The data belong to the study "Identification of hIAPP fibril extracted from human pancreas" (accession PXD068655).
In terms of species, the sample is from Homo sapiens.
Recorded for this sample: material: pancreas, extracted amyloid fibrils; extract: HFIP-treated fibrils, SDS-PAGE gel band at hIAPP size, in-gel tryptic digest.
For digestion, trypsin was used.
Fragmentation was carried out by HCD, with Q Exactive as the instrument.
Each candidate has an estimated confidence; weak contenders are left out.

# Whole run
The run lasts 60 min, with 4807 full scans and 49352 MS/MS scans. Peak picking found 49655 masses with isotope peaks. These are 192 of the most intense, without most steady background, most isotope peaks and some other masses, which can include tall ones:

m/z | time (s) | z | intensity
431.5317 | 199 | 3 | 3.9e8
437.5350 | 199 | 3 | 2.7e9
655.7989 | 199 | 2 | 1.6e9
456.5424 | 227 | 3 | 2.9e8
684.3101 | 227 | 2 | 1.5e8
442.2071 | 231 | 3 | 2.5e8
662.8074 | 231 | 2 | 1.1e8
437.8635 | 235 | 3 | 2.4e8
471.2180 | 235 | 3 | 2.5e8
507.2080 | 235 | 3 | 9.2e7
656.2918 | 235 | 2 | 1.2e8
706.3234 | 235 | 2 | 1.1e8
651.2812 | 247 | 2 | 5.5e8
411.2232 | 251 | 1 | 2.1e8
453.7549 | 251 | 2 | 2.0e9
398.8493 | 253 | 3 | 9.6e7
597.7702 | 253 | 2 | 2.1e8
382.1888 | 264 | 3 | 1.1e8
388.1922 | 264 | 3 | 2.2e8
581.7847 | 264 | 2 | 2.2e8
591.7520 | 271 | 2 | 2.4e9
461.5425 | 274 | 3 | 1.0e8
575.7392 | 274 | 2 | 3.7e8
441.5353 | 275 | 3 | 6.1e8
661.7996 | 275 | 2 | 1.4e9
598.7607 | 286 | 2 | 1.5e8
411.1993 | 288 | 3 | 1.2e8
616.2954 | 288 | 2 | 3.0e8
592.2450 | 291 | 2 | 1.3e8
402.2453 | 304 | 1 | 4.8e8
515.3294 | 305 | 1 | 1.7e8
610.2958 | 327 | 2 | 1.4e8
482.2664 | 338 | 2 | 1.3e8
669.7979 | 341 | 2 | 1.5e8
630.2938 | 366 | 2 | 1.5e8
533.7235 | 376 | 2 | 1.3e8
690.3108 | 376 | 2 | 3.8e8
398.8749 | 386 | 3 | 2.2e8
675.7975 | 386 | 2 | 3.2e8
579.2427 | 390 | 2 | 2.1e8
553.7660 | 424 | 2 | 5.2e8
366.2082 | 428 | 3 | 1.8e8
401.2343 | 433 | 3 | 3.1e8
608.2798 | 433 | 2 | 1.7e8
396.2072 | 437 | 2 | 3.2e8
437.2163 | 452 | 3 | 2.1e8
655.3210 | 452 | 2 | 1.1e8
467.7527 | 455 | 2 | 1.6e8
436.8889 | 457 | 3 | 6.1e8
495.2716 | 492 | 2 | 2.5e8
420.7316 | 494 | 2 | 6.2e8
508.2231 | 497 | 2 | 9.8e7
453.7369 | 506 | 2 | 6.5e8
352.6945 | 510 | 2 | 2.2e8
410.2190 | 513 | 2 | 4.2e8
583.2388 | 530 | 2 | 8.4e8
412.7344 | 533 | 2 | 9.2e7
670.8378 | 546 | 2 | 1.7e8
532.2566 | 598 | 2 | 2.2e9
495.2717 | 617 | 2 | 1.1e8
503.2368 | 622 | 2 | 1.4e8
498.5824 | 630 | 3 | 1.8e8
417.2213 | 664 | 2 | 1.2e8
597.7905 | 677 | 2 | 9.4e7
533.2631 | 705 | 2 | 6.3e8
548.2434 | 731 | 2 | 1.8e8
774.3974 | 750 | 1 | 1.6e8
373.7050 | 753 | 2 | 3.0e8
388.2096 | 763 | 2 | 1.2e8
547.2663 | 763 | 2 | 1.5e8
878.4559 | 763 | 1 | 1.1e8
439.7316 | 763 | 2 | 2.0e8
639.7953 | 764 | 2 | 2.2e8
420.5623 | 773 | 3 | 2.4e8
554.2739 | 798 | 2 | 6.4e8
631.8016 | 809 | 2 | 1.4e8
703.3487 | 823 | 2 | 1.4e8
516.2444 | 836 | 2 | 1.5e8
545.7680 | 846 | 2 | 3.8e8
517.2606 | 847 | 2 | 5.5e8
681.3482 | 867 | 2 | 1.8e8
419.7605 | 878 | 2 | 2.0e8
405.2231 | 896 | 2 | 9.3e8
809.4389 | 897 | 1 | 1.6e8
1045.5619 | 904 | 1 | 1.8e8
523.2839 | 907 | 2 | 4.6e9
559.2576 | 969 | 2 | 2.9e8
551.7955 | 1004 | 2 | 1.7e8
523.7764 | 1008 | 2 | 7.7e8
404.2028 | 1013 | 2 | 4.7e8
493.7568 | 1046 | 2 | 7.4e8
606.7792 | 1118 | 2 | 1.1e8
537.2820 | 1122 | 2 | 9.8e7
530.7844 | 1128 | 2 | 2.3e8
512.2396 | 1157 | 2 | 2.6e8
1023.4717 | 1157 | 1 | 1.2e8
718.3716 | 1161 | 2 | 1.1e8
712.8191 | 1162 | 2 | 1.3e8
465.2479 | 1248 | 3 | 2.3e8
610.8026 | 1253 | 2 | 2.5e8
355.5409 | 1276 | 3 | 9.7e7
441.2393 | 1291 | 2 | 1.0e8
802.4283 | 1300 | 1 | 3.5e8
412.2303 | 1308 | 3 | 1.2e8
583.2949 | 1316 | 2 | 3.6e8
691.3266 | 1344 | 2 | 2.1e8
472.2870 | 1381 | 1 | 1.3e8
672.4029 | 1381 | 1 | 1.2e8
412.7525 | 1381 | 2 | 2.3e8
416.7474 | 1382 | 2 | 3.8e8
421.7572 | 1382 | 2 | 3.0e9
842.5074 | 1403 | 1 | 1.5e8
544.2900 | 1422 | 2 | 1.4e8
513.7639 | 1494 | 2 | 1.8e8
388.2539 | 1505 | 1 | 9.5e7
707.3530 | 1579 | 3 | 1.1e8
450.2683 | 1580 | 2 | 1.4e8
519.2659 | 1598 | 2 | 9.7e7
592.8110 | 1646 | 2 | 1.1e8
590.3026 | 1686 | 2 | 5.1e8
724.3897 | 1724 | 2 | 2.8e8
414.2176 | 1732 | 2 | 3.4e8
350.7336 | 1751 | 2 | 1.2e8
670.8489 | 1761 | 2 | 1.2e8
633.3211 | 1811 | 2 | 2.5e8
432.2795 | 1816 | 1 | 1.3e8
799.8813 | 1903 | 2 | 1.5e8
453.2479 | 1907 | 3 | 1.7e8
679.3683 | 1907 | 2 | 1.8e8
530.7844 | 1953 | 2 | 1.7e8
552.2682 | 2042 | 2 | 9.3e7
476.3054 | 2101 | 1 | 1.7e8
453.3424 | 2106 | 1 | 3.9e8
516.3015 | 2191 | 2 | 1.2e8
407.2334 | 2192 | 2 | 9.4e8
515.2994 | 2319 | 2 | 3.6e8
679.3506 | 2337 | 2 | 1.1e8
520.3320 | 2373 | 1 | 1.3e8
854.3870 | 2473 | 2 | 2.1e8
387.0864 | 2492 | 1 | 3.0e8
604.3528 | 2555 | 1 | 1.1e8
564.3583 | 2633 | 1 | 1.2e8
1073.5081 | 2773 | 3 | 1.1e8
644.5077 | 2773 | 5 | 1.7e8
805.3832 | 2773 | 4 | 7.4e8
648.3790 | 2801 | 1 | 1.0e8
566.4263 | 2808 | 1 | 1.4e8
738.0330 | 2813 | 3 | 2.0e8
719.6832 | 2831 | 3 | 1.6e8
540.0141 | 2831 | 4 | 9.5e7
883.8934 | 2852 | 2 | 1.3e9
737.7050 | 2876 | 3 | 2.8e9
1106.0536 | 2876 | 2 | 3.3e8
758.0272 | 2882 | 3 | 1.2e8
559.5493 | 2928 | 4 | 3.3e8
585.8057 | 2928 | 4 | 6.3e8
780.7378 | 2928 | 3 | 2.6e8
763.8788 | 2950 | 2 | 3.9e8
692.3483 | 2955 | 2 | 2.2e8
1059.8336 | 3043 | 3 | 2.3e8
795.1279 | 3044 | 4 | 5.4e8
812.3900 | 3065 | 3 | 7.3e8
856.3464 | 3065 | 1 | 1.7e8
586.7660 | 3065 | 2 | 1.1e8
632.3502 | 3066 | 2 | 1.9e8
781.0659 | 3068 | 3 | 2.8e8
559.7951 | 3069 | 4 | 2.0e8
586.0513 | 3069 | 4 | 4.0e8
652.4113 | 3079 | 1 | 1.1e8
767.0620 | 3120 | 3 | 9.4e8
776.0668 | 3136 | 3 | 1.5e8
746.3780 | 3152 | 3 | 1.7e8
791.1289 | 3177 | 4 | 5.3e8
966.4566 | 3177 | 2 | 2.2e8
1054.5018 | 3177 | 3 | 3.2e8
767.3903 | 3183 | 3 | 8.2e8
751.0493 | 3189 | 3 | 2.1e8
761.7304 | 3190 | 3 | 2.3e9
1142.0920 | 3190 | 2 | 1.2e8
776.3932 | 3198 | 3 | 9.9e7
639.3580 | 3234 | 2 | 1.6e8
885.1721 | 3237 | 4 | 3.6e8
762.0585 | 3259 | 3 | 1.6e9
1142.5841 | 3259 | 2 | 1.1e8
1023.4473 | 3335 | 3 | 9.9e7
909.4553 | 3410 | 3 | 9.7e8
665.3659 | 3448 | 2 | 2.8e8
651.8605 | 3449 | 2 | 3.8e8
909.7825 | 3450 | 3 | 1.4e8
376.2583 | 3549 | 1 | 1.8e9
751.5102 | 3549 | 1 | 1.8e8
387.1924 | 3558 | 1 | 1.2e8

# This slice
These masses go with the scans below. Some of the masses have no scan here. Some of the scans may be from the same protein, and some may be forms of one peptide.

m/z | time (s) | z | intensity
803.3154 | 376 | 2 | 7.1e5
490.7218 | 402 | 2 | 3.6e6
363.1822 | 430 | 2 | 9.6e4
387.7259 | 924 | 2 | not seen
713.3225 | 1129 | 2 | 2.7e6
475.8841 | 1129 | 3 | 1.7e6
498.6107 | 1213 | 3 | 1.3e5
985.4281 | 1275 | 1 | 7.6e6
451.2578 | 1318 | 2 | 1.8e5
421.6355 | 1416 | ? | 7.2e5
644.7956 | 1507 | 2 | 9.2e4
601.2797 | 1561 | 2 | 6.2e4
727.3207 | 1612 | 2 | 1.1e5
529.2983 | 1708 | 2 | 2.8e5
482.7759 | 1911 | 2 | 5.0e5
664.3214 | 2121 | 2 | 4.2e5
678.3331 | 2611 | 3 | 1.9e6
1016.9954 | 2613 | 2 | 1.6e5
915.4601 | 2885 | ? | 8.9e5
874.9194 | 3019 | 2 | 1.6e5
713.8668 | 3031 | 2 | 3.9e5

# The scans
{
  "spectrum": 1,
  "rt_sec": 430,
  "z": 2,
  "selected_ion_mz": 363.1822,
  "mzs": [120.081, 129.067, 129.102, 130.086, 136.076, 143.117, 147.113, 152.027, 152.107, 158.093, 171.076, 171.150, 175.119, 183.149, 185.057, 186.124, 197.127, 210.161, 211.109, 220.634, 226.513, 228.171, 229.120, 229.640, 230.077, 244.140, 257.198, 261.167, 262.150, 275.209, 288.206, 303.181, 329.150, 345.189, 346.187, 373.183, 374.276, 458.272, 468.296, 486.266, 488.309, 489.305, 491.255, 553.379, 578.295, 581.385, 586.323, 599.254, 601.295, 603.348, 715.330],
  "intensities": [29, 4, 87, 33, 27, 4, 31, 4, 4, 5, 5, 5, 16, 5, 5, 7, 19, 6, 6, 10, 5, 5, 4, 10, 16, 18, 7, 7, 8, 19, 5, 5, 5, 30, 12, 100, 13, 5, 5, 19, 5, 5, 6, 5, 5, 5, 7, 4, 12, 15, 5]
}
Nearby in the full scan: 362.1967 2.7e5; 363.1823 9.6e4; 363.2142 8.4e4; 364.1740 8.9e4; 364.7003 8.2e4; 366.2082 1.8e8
Sequence: not identified

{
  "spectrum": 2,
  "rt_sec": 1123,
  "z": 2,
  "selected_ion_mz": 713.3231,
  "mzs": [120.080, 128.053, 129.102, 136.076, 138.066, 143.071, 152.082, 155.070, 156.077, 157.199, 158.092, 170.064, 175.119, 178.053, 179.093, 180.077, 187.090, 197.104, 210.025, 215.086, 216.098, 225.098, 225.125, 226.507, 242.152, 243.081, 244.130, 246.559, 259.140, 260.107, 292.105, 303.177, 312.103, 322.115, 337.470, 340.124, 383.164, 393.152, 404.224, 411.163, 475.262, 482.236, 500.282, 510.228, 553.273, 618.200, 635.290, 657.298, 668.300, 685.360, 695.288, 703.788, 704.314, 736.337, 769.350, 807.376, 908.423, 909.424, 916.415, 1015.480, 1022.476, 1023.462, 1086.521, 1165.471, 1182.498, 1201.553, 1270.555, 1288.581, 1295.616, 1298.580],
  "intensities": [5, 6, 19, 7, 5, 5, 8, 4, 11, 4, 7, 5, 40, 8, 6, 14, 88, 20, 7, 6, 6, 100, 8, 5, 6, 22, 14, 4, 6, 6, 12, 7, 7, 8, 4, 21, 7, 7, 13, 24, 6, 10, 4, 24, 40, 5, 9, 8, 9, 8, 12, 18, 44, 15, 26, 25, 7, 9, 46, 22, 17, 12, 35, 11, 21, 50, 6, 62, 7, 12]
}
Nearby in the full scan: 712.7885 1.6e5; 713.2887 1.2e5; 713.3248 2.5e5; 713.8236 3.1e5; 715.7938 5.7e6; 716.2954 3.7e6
Sequence: HSDAVFTDNYTR (99%)
Fragment assignments: 175.119 = y1, 553.273 = y4, 668.300 = y5, 769.350 = y6, 916.415 = y7, 1015.480 = y8, 1086.521 = y9, 1201.553 = y10, 1288.581 = y11, 225.098 = b2, 340.124 = b3, 411.163 = b4, 510.228 = b5, 657.298 = b6, 158.092 = y1-NH3, 259.140 = y2-NH3, 322.115 = b3-H2O, 393.152 = b4-H2O, 197.104 = a2, 383.164 = a4, 482.236 = a5, 704.314 = parent-H2O^2, 120.080 = imm(F), 136.076 = imm(Y)

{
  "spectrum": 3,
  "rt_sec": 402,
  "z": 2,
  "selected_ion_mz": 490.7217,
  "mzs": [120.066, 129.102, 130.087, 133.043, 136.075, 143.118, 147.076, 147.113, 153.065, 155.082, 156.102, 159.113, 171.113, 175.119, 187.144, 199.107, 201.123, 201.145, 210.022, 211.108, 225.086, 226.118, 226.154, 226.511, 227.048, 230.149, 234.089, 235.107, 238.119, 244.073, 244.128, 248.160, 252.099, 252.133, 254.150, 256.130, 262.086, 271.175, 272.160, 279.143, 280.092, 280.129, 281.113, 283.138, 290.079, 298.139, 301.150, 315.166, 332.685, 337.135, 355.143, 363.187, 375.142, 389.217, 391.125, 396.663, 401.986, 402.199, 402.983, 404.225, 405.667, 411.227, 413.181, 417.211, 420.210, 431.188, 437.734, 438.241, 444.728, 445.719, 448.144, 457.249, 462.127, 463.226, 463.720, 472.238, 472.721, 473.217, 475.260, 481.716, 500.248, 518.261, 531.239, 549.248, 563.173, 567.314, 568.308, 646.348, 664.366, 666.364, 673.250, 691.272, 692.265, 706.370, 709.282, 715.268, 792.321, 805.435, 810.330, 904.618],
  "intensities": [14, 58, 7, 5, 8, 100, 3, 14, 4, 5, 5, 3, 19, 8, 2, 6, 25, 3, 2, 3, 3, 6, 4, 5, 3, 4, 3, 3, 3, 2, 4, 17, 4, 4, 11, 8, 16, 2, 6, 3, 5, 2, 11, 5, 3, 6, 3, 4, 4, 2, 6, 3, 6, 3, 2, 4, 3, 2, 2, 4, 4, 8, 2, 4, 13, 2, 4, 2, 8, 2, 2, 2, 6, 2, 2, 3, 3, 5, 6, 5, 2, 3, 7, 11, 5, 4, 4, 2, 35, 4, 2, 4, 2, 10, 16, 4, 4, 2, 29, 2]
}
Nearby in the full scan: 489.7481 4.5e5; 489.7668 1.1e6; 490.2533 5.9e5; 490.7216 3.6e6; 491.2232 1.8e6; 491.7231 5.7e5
Sequence: GLTC[Carbamidomethyl]EGDKT (99%)
Fragment assignments: 120.066 = y1, 248.160 = y2, 363.187 = y3, 420.210 = y4, 549.248 = y5, 709.282 = y6, 355.143 = y6^2, 810.330 = y7, 405.667 = y7^2, 171.113 = b2, 272.160 = b3, 431.188 = b8^2, 230.149 = y2-H2O, 402.199 = y4-H2O, 531.239 = y5-H2O, 691.272 = y6-H2O, 792.321 = y7-H2O, 396.663 = y7-H2O^2, 254.150 = b3-H2O, 715.268 = b7-H2O, 143.118 = a2, 481.716 = parent-H2O^2, 301.150 = GDK internal, 391.125 = TC[Carbamidomethyl]E internal, 462.127 = C[Carbamidomethyl]EGD internal, 133.043 = imm(C(cam))

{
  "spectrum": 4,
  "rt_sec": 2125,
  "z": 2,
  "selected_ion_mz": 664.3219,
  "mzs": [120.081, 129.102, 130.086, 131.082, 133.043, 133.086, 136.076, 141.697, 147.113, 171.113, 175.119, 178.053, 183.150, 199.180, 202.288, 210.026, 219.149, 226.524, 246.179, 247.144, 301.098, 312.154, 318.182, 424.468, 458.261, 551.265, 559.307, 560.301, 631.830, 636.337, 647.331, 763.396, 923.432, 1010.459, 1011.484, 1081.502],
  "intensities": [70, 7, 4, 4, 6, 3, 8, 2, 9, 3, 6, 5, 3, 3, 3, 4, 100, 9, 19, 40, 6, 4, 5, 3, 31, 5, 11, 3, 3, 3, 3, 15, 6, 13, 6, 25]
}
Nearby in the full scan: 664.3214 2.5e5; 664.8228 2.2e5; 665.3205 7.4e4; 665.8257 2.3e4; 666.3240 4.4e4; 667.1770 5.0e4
Sequence: FVASC[Carbamidomethyl]GFTPDVK (99%)
Fragment assignments: 147.113 = y1, 246.179 = y2, 458.261 = y4, 559.307 = y5, 763.396 = y7, 923.432 = y8, 1010.459 = y9, 1081.502 = y10, 247.144 = b2, 318.182 = b3, 129.102 = y1-H2O, 130.086 = y1-NH3, 219.149 = a2, 171.113 = VA internal, 312.154 = PDV internal, 120.081 = imm(F), 133.043 = imm(C(cam))

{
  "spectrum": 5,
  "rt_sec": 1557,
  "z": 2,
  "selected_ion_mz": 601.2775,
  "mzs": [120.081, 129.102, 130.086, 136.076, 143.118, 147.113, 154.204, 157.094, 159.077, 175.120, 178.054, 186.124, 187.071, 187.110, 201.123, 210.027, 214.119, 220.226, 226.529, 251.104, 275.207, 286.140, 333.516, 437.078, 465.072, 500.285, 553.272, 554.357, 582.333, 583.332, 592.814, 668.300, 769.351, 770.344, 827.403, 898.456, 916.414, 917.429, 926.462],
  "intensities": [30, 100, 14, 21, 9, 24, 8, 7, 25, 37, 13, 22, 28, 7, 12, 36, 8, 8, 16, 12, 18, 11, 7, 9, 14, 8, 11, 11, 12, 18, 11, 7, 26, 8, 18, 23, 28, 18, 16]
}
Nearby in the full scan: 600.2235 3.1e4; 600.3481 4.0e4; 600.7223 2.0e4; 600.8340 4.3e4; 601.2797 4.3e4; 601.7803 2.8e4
Compared with scan 2, the neutral mass is about 224.09 Da lighter. Recurring here: that scan's y1, y4, y5, y6 and y7. Shifted by that mass: that scan's b4 to 187.071 (b2 here), b5 to 286.140 (b3 here).
Sequence: DAVFTDNYTR (99%)
Fragment assignments: 175.120 = y1, 553.272 = y4, 668.300 = y5, 769.351 = y6, 916.414 = y7, 187.071 = b2, 286.140 = b3, 159.077 = a2, 120.081 = imm(F), 136.076 = imm(Y)

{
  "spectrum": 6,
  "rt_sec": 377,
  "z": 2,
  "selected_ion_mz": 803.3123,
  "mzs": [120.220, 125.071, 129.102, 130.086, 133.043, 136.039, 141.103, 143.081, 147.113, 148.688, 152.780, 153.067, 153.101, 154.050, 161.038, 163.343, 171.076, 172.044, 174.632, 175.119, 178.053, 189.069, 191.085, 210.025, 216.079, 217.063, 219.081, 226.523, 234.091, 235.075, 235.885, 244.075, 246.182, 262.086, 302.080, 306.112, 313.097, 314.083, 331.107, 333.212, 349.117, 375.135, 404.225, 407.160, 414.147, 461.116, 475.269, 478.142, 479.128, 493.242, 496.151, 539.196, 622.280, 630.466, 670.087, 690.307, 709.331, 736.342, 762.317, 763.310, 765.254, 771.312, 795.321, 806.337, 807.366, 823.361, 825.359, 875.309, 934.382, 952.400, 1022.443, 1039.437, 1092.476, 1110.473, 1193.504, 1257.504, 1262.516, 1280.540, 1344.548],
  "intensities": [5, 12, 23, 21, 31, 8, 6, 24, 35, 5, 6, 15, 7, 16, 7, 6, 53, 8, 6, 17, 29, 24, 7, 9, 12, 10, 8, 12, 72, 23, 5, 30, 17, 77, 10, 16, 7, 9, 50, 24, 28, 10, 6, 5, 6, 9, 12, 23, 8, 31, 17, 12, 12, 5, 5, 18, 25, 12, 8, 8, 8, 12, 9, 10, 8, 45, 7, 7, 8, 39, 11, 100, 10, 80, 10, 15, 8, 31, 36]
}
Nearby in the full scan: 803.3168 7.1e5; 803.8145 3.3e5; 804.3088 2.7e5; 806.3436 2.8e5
Sequence: C[Carbamidomethyl]TSM[Oxidation]ASENSEC[Carbamidomethyl]SVK (99%)
Fragment assignments: 147.113 = y1, 246.182 = y2, 333.212 = y3, 493.242 = y4, 622.280 = y5, 709.331 = y6, 823.361 = y7, 952.400 = y8, 1039.437 = y9, 1110.473 = y10, 1257.504 = y11, 1344.548 = y12, 262.086 = b2, 349.117 = b3, 496.151 = b4, 129.102 = y1-H2O, 130.086 = y1-NH3, 806.337 = y7-NH3, 934.382 = y8-H2O, 1092.476 = y10-H2O, 1193.504 = y11-CH4SO, 1280.540 = y12-CH4SO, 244.075 = b2-H2O, 331.107 = b3-H2O, 478.142 = b4-H2O, 765.254 = b7-H2O, 133.043 = a1, 234.091 = a2, 771.312 = parent-CH4SO^2, 191.085 = M[Oxidation]A-CO internal, 217.063 = SM[Oxidation]-H2O internal, 219.081 = M[Oxidation]A internal, 235.075 = SM[Oxidation] internal, 306.112 = SM[Oxidation]A internal, 407.160 = TSM[Oxidation]A internal

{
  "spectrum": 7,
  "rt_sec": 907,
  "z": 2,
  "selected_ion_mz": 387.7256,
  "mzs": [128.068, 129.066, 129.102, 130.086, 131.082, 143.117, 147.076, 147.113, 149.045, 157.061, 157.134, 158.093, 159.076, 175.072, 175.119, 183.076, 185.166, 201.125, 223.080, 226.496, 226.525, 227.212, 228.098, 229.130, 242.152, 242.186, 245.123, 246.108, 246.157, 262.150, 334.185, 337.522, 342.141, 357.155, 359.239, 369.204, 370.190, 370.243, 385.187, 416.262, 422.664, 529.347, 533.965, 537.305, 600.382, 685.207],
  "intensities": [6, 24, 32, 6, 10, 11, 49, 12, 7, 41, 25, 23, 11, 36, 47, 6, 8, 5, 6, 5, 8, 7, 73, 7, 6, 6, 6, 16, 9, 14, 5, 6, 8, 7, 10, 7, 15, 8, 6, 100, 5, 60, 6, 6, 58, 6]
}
Sequence: SSALGLAR (99%)
Fragment assignments: 175.119 = y1, 246.157 = y2, 359.239 = y3, 416.262 = y4, 529.347 = y5, 600.382 = y6, 175.072 = b2, 246.108 = b3, 158.093 = y1-NH3, 229.130 = y2-NH3, 157.061 = b2-H2O, 228.098 = b3-H2O, 147.076 = a2, 131.082 = SA-CO internal, 159.076 = SA internal, 242.152 = ALG internal

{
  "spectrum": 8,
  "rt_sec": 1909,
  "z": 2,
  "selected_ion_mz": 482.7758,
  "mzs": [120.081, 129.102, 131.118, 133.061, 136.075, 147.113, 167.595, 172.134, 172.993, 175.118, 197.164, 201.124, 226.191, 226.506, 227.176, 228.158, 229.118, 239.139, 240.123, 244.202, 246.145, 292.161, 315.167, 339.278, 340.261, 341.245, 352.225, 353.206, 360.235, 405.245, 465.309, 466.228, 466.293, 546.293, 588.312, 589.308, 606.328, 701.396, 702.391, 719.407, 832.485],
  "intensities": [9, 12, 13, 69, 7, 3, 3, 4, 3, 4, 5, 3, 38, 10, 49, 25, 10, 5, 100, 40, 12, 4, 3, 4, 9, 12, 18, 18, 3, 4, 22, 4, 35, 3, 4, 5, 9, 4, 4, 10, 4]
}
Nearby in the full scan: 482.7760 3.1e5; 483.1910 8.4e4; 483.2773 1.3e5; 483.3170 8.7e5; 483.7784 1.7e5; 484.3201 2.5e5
Sequence: KYLNSILN (99%)
Fragment assignments: 133.061 = y1, 246.145 = y2, 292.161 = b2, 405.245 = b3, 606.328 = b5, 719.407 = b6, 832.485 = b7, 229.118 = y2-NH3, 588.312 = b5-H2O, 589.308 = b5-NH3, 701.396 = b6-H2O, 702.391 = b6-NH3, 315.167 = LNS internal, 136.075 = imm(Y)

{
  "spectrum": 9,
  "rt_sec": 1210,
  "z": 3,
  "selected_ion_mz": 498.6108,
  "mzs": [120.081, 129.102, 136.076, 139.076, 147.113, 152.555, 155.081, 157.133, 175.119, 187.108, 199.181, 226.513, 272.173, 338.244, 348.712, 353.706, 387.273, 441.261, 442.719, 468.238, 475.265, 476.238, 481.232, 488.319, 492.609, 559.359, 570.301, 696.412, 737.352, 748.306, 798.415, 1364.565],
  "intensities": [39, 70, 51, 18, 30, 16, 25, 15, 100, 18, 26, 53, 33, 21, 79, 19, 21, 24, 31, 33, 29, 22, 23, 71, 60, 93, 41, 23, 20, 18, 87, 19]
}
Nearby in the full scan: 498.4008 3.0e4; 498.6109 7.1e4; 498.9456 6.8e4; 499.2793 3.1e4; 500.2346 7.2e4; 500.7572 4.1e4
Sequence: RANVELDHATLVR (99%)
Fragment assignments: 175.119 = y1, 387.273 = y3, 488.319 = y4, 559.359 = y5, 696.412 = y6, 348.712 = y6^2, 441.261 = b4, 570.301 = b5, 798.415 = b7, 468.238 = b8^2, 492.609 = parent-H2O^3

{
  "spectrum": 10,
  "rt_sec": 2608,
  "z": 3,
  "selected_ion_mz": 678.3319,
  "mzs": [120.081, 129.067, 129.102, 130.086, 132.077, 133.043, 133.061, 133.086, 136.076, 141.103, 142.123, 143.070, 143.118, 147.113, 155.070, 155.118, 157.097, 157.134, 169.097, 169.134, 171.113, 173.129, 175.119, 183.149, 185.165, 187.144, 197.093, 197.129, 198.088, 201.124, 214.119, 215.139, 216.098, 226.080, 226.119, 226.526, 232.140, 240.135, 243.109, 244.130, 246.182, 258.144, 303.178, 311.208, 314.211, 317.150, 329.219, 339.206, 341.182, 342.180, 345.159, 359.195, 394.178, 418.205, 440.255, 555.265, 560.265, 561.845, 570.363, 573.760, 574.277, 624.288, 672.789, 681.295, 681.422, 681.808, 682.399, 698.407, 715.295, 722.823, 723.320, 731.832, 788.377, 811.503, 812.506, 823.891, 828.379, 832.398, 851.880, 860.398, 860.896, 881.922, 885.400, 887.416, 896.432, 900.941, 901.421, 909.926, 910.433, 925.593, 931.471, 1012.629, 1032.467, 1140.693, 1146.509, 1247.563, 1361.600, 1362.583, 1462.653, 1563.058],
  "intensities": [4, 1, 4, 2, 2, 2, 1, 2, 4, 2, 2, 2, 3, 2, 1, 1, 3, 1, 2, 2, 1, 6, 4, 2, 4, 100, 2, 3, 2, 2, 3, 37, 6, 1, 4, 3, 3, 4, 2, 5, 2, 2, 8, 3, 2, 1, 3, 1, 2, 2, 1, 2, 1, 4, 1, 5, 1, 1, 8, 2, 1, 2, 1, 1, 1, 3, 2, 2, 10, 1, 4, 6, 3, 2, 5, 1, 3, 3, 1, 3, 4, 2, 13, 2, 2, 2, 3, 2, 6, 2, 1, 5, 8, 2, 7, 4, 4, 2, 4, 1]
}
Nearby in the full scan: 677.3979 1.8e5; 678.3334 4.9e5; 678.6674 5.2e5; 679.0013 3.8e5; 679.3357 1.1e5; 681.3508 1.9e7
Sequence: TIVGSITNTNFGIC[Carbamidomethyl]HDAGR (99%)
Fragment assignments: 175.119 = y1, 232.140 = y2, 303.178 = y3, 418.205 = y4, 555.265 = y5, 715.295 = y6, 828.379 = y7, 885.400 = y8, 1032.467 = y9, 1146.509 = y10, 573.760 = y10^2, 1247.563 = y11, 624.288 = y11^2, 1361.600 = y12, 1462.653 = y13, 731.832 = y13^2, 788.377 = y14^2, 860.398 = y16^2, 909.926 = y17^2, 215.139 = b2, 314.211 = b3, 901.421 = b17^2, 672.789 = y12-NH3^2, 722.823 = y13-H2O^2, 723.320 = y13-NH3^2, 851.880 = y16-NH3^2, 197.129 = b2-H2O, 440.255 = b5-H2O, 187.144 = a2, 129.067 = AG internal, 129.102 = VG-CO internal, 143.118 = GI-CO internal, 157.097 = VG internal, 171.113 = GI internal, 173.129 = SI-CO internal, 198.088 = TN-H2O internal, 201.124 = SI internal, 216.098 = TN internal, 226.119 = VGS-H2O internal, 240.135 = GSI-H2O internal, 244.130 = VGS internal, 258.144 = GSI internal, 359.195 = GSIT internal, 120.081 = imm(F), 133.043 = imm(C(cam)), 860.896 = y16^2 M+1

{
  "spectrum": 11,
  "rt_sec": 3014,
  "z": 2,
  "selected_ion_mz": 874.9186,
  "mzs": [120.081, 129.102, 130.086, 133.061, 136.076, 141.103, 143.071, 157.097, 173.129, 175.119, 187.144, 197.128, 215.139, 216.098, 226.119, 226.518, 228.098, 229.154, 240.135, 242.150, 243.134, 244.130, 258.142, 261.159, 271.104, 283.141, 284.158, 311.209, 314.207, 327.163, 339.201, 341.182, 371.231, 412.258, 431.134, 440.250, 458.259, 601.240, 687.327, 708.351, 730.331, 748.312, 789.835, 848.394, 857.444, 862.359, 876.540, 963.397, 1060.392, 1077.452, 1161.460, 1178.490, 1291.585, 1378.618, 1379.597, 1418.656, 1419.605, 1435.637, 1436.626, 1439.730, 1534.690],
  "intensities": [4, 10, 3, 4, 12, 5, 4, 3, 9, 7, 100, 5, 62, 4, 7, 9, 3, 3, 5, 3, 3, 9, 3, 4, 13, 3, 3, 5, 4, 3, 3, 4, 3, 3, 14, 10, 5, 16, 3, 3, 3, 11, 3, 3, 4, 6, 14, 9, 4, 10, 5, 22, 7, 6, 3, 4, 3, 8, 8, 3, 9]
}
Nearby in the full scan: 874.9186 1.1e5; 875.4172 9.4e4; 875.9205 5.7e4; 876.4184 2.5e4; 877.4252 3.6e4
Compared with scan 10, the neutral mass is about 284.15 Da lighter. The peaks in common include that scan's b2 and b3. Shifted by that mass: scan 10's y6 to 431.134 (y3 here), y8 to 601.240 (y5 here), y9 to 748.312 (y6 here), y10 to 862.359 (y7 here), y11 to 963.397 (y8 here).
Sequence: TIVGSITNTNFGIC[Carbamidomethyl]HD (99%)
Fragment assignments: 271.104 = y2, 431.134 = y3, 601.240 = y5, 748.312 = y6, 862.359 = y7, 963.397 = y8, 1077.452 = y9, 1178.490 = y10, 1291.585 = y11, 1378.618 = y12, 1435.637 = y13, 1534.690 = y14, 215.139 = b2, 314.207 = b3, 371.231 = b4, 458.259 = b5, 1161.460 = y10-NH3, 197.128 = b2-H2O, 440.250 = b5-H2O, 187.144 = a2, 129.102 = VG-CO internal, 157.097 = VG internal, 216.098 = TN internal, 226.119 = VGS-H2O internal, 244.130 = VGS internal, 120.081 = imm(F)

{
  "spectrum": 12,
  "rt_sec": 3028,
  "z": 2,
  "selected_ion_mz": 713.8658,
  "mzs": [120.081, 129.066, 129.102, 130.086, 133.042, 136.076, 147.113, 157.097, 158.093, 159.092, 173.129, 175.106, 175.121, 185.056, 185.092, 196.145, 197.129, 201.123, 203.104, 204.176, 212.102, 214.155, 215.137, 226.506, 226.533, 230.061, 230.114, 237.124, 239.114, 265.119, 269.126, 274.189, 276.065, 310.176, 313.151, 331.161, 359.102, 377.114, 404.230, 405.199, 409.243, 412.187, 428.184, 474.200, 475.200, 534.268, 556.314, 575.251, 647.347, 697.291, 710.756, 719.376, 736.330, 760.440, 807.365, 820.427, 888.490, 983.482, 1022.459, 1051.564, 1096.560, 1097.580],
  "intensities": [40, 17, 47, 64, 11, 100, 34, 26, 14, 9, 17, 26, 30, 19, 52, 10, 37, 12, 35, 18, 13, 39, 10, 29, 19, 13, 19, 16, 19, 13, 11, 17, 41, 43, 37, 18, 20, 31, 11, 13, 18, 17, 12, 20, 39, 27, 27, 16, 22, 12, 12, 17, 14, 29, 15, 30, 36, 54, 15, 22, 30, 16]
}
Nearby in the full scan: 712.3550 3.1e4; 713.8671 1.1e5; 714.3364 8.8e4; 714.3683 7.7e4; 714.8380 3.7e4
Sequence: TTQIYTYFVYK (99%)
Fragment assignments: 147.113 = y1, 310.176 = y2, 409.243 = y3, 556.314 = y4, 719.376 = y5, 820.427 = y6, 983.482 = y7, 1096.560 = y8, 203.104 = b2, 331.161 = b3, 129.102 = y1-H2O, 130.086 = y1-NH3, 185.092 = b2-H2O, 313.151 = b3-H2O, 175.106 = a2, 212.102 = TQ-H2O internal, 230.114 = TQ internal, 237.124 = YT-CO internal, 265.119 = YT internal, 412.187 = TYF internal, 428.184 = YTY internal, 575.251 = YTYF internal, 120.081 = imm(F), 136.076 = imm(Y)
Likely interfering peptide: C[Carbamidomethyl]DTYQLIMEVR [z=2] - 175.121 = y1, 274.189 = y2, 276.065 = b2, 377.114 = b3, 534.268 = y4, 760.440 = y6, 1051.564 = y8

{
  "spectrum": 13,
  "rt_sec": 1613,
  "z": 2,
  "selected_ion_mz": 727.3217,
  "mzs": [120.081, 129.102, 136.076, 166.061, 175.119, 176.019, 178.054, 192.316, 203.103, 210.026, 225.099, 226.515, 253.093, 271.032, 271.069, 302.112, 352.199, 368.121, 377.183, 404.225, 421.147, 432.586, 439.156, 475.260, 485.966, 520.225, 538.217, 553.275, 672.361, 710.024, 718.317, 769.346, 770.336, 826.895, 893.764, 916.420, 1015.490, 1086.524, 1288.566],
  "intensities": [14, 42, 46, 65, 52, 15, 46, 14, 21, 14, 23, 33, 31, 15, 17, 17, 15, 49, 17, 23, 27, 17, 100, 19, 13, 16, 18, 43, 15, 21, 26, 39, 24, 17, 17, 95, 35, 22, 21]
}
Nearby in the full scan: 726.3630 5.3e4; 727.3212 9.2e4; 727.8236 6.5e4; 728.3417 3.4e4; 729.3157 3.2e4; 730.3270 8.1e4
Compared with scan 2, the neutral mass is about 28.00 Da heavier. The peaks in common include that scan's y1, y4, y6, y7, y8, y9 and y11. Moved by the same mass: scan 2's b2 to 253.093, b3 to 368.121, b4 to 439.156, b5 to 538.217.
Sequence: [Formyl]-HSDAVFTDNYTR (90%)
Fragment assignments: 175.119 = y1, 553.275 = y4, 769.346 = y6, 916.420 = y7, 1015.490 = y8, 1086.524 = y9, 1288.566 = y11, 166.061 = b1, 253.093 = b2, 368.121 = b3, 439.156 = b4, 538.217 = b5, 421.147 = b4-H2O, 520.225 = b5-H2O, 225.099 = a2, 718.317 = parent-H2O^2, 120.081 = imm(F), 136.076 = imm(Y)

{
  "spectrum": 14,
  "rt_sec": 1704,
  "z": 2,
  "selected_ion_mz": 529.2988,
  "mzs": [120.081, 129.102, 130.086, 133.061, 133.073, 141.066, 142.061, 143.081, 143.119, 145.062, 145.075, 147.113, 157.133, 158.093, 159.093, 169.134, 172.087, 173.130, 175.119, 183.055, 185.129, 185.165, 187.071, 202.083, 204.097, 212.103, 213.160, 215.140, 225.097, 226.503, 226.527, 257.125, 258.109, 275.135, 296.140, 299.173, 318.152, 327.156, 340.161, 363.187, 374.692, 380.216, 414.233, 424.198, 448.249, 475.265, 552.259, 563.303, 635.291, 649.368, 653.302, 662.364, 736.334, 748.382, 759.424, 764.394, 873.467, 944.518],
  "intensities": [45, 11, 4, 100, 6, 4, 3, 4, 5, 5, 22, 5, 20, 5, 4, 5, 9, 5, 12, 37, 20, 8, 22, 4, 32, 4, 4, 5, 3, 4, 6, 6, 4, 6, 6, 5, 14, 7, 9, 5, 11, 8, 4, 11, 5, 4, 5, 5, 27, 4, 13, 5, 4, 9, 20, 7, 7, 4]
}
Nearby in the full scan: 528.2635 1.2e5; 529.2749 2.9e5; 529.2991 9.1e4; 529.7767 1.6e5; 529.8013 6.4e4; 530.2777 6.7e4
Sequence: LANPVSLTDK (99%)
Fragment assignments: 147.113 = y1, 363.187 = y3, 563.303 = y5, 759.424 = y7, 380.216 = y7^2, 873.467 = y8, 185.129 = b2, 299.173 = b3, 129.102 = y1-H2O, 130.086 = y1-NH3, 157.133 = a2

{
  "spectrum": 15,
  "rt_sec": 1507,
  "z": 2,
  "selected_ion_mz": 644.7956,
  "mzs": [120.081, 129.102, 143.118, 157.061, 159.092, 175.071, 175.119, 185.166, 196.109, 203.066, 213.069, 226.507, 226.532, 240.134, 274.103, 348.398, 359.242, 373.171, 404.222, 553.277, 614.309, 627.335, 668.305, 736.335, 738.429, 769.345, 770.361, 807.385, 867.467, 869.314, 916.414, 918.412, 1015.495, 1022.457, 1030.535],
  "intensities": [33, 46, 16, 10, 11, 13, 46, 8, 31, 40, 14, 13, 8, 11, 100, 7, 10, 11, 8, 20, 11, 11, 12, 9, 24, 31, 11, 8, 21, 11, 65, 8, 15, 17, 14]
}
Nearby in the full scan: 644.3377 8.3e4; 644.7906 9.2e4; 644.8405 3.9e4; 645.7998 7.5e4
Relative to scan 5, this peptide measures about 87.04 Da heavier. The peaks in common include that scan's y1, y4, y5, y6 and y7. Shifted by that mass: scan 5's b2 to 274.103 (b3 here), b3 to 373.171 (b4 here).
Sequence: SDAVFTDNYTR (99%)
Fragment assignments: 175.119 = y1, 553.277 = y4, 668.305 = y5, 769.345 = y6, 916.414 = y7, 1015.495 = y8, 203.066 = b2, 274.103 = b3, 373.171 = b4, 175.071 = a2, 120.081 = imm(F)

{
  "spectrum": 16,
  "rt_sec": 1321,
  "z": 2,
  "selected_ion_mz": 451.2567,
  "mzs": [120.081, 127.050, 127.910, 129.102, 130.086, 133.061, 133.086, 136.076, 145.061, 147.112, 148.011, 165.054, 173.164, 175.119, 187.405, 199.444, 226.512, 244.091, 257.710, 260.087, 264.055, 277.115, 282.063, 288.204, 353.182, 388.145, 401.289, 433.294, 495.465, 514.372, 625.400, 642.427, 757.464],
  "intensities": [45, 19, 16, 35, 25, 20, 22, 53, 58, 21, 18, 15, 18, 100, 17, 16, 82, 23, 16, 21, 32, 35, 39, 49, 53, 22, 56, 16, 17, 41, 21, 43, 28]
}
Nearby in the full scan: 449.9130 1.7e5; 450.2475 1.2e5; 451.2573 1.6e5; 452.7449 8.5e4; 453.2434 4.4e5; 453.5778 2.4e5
Sequence: SGDQILIR (99%)
Fragment assignments: 175.119 = y1, 288.204 = y2, 401.289 = y3, 514.372 = y4, 642.427 = y5, 757.464 = y6, 145.061 = b2, 260.087 = b3, 388.145 = b4, 625.400 = y5-NH3, 127.050 = b2-H2O, 244.091 = DQ internal

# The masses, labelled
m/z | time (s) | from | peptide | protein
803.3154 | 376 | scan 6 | C[Carbamidomethyl]TSM[Oxidation]ASENSEC[Carbamidomethyl]SVK | CLPS
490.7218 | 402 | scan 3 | GLTC[Carbamidomethyl]EGDKT | CLPS
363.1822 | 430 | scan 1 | unlabelled | -
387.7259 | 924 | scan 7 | SSALGLAR | CLPS (or a close relative)
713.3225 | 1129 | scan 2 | HSDAVFTDNYTR | VIP
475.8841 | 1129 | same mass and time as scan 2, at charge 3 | HSDAVFTDNYTR | VIP
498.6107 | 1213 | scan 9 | RANVELDHATLVR | TBL2
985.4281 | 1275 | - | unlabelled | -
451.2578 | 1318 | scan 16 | SGDQILIR | SEC63
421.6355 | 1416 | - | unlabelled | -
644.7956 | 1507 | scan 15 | SDAVFTDNYTR | VIP
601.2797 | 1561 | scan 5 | DAVFTDNYTR | VIP
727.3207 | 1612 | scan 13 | [Formyl]-HSDAVFTDNYTR | VIP
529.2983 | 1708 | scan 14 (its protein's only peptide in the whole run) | LANPVSLTDK | CELA2A (or a close relative) (rests on one peptide)
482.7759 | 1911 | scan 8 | KYLNSILN | VIP
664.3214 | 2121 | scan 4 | FVASC[Carbamidomethyl]GFTPDVK | TBL2
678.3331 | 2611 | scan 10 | TIVGSITNTNFGIC[Carbamidomethyl]HDAGR | CLPS
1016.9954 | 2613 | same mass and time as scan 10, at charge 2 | TIVGSITNTNFGIC[Carbamidomethyl]HDAGR | CLPS
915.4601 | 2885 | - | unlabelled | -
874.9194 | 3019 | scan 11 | TIVGSITNTNFGIC[Carbamidomethyl]HD | CLPS
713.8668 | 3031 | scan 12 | TTQIYTYFVYK | SEC63

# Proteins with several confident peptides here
- Scans 2, 5, 8, 13 and 15: 4 peptides of VIP peptides (VIP, P01282). These scans cover residues 125-136 and 145-152 of its 170 residues.
- Scans 3, 6, 7, 10 and 11: 5 peptides of Colipase (CLPS, P04118). These scans cover residues 48-69 and 83-109 of its 112 residues. 1 of the peptides could also come from a close relative.
- Scans 4 and 9: 2 peptides of Transducin beta-like protein 2 (TBL2, Q9Y4P3). These scans cover residues 131-143 and 243-254 of its 447 residues.
- Scans 12 and 16: 2 peptides of Translocation protein SEC63 homolog (SEC63, Q9UGP8). These scans cover residues 219-237 of its 760 residues.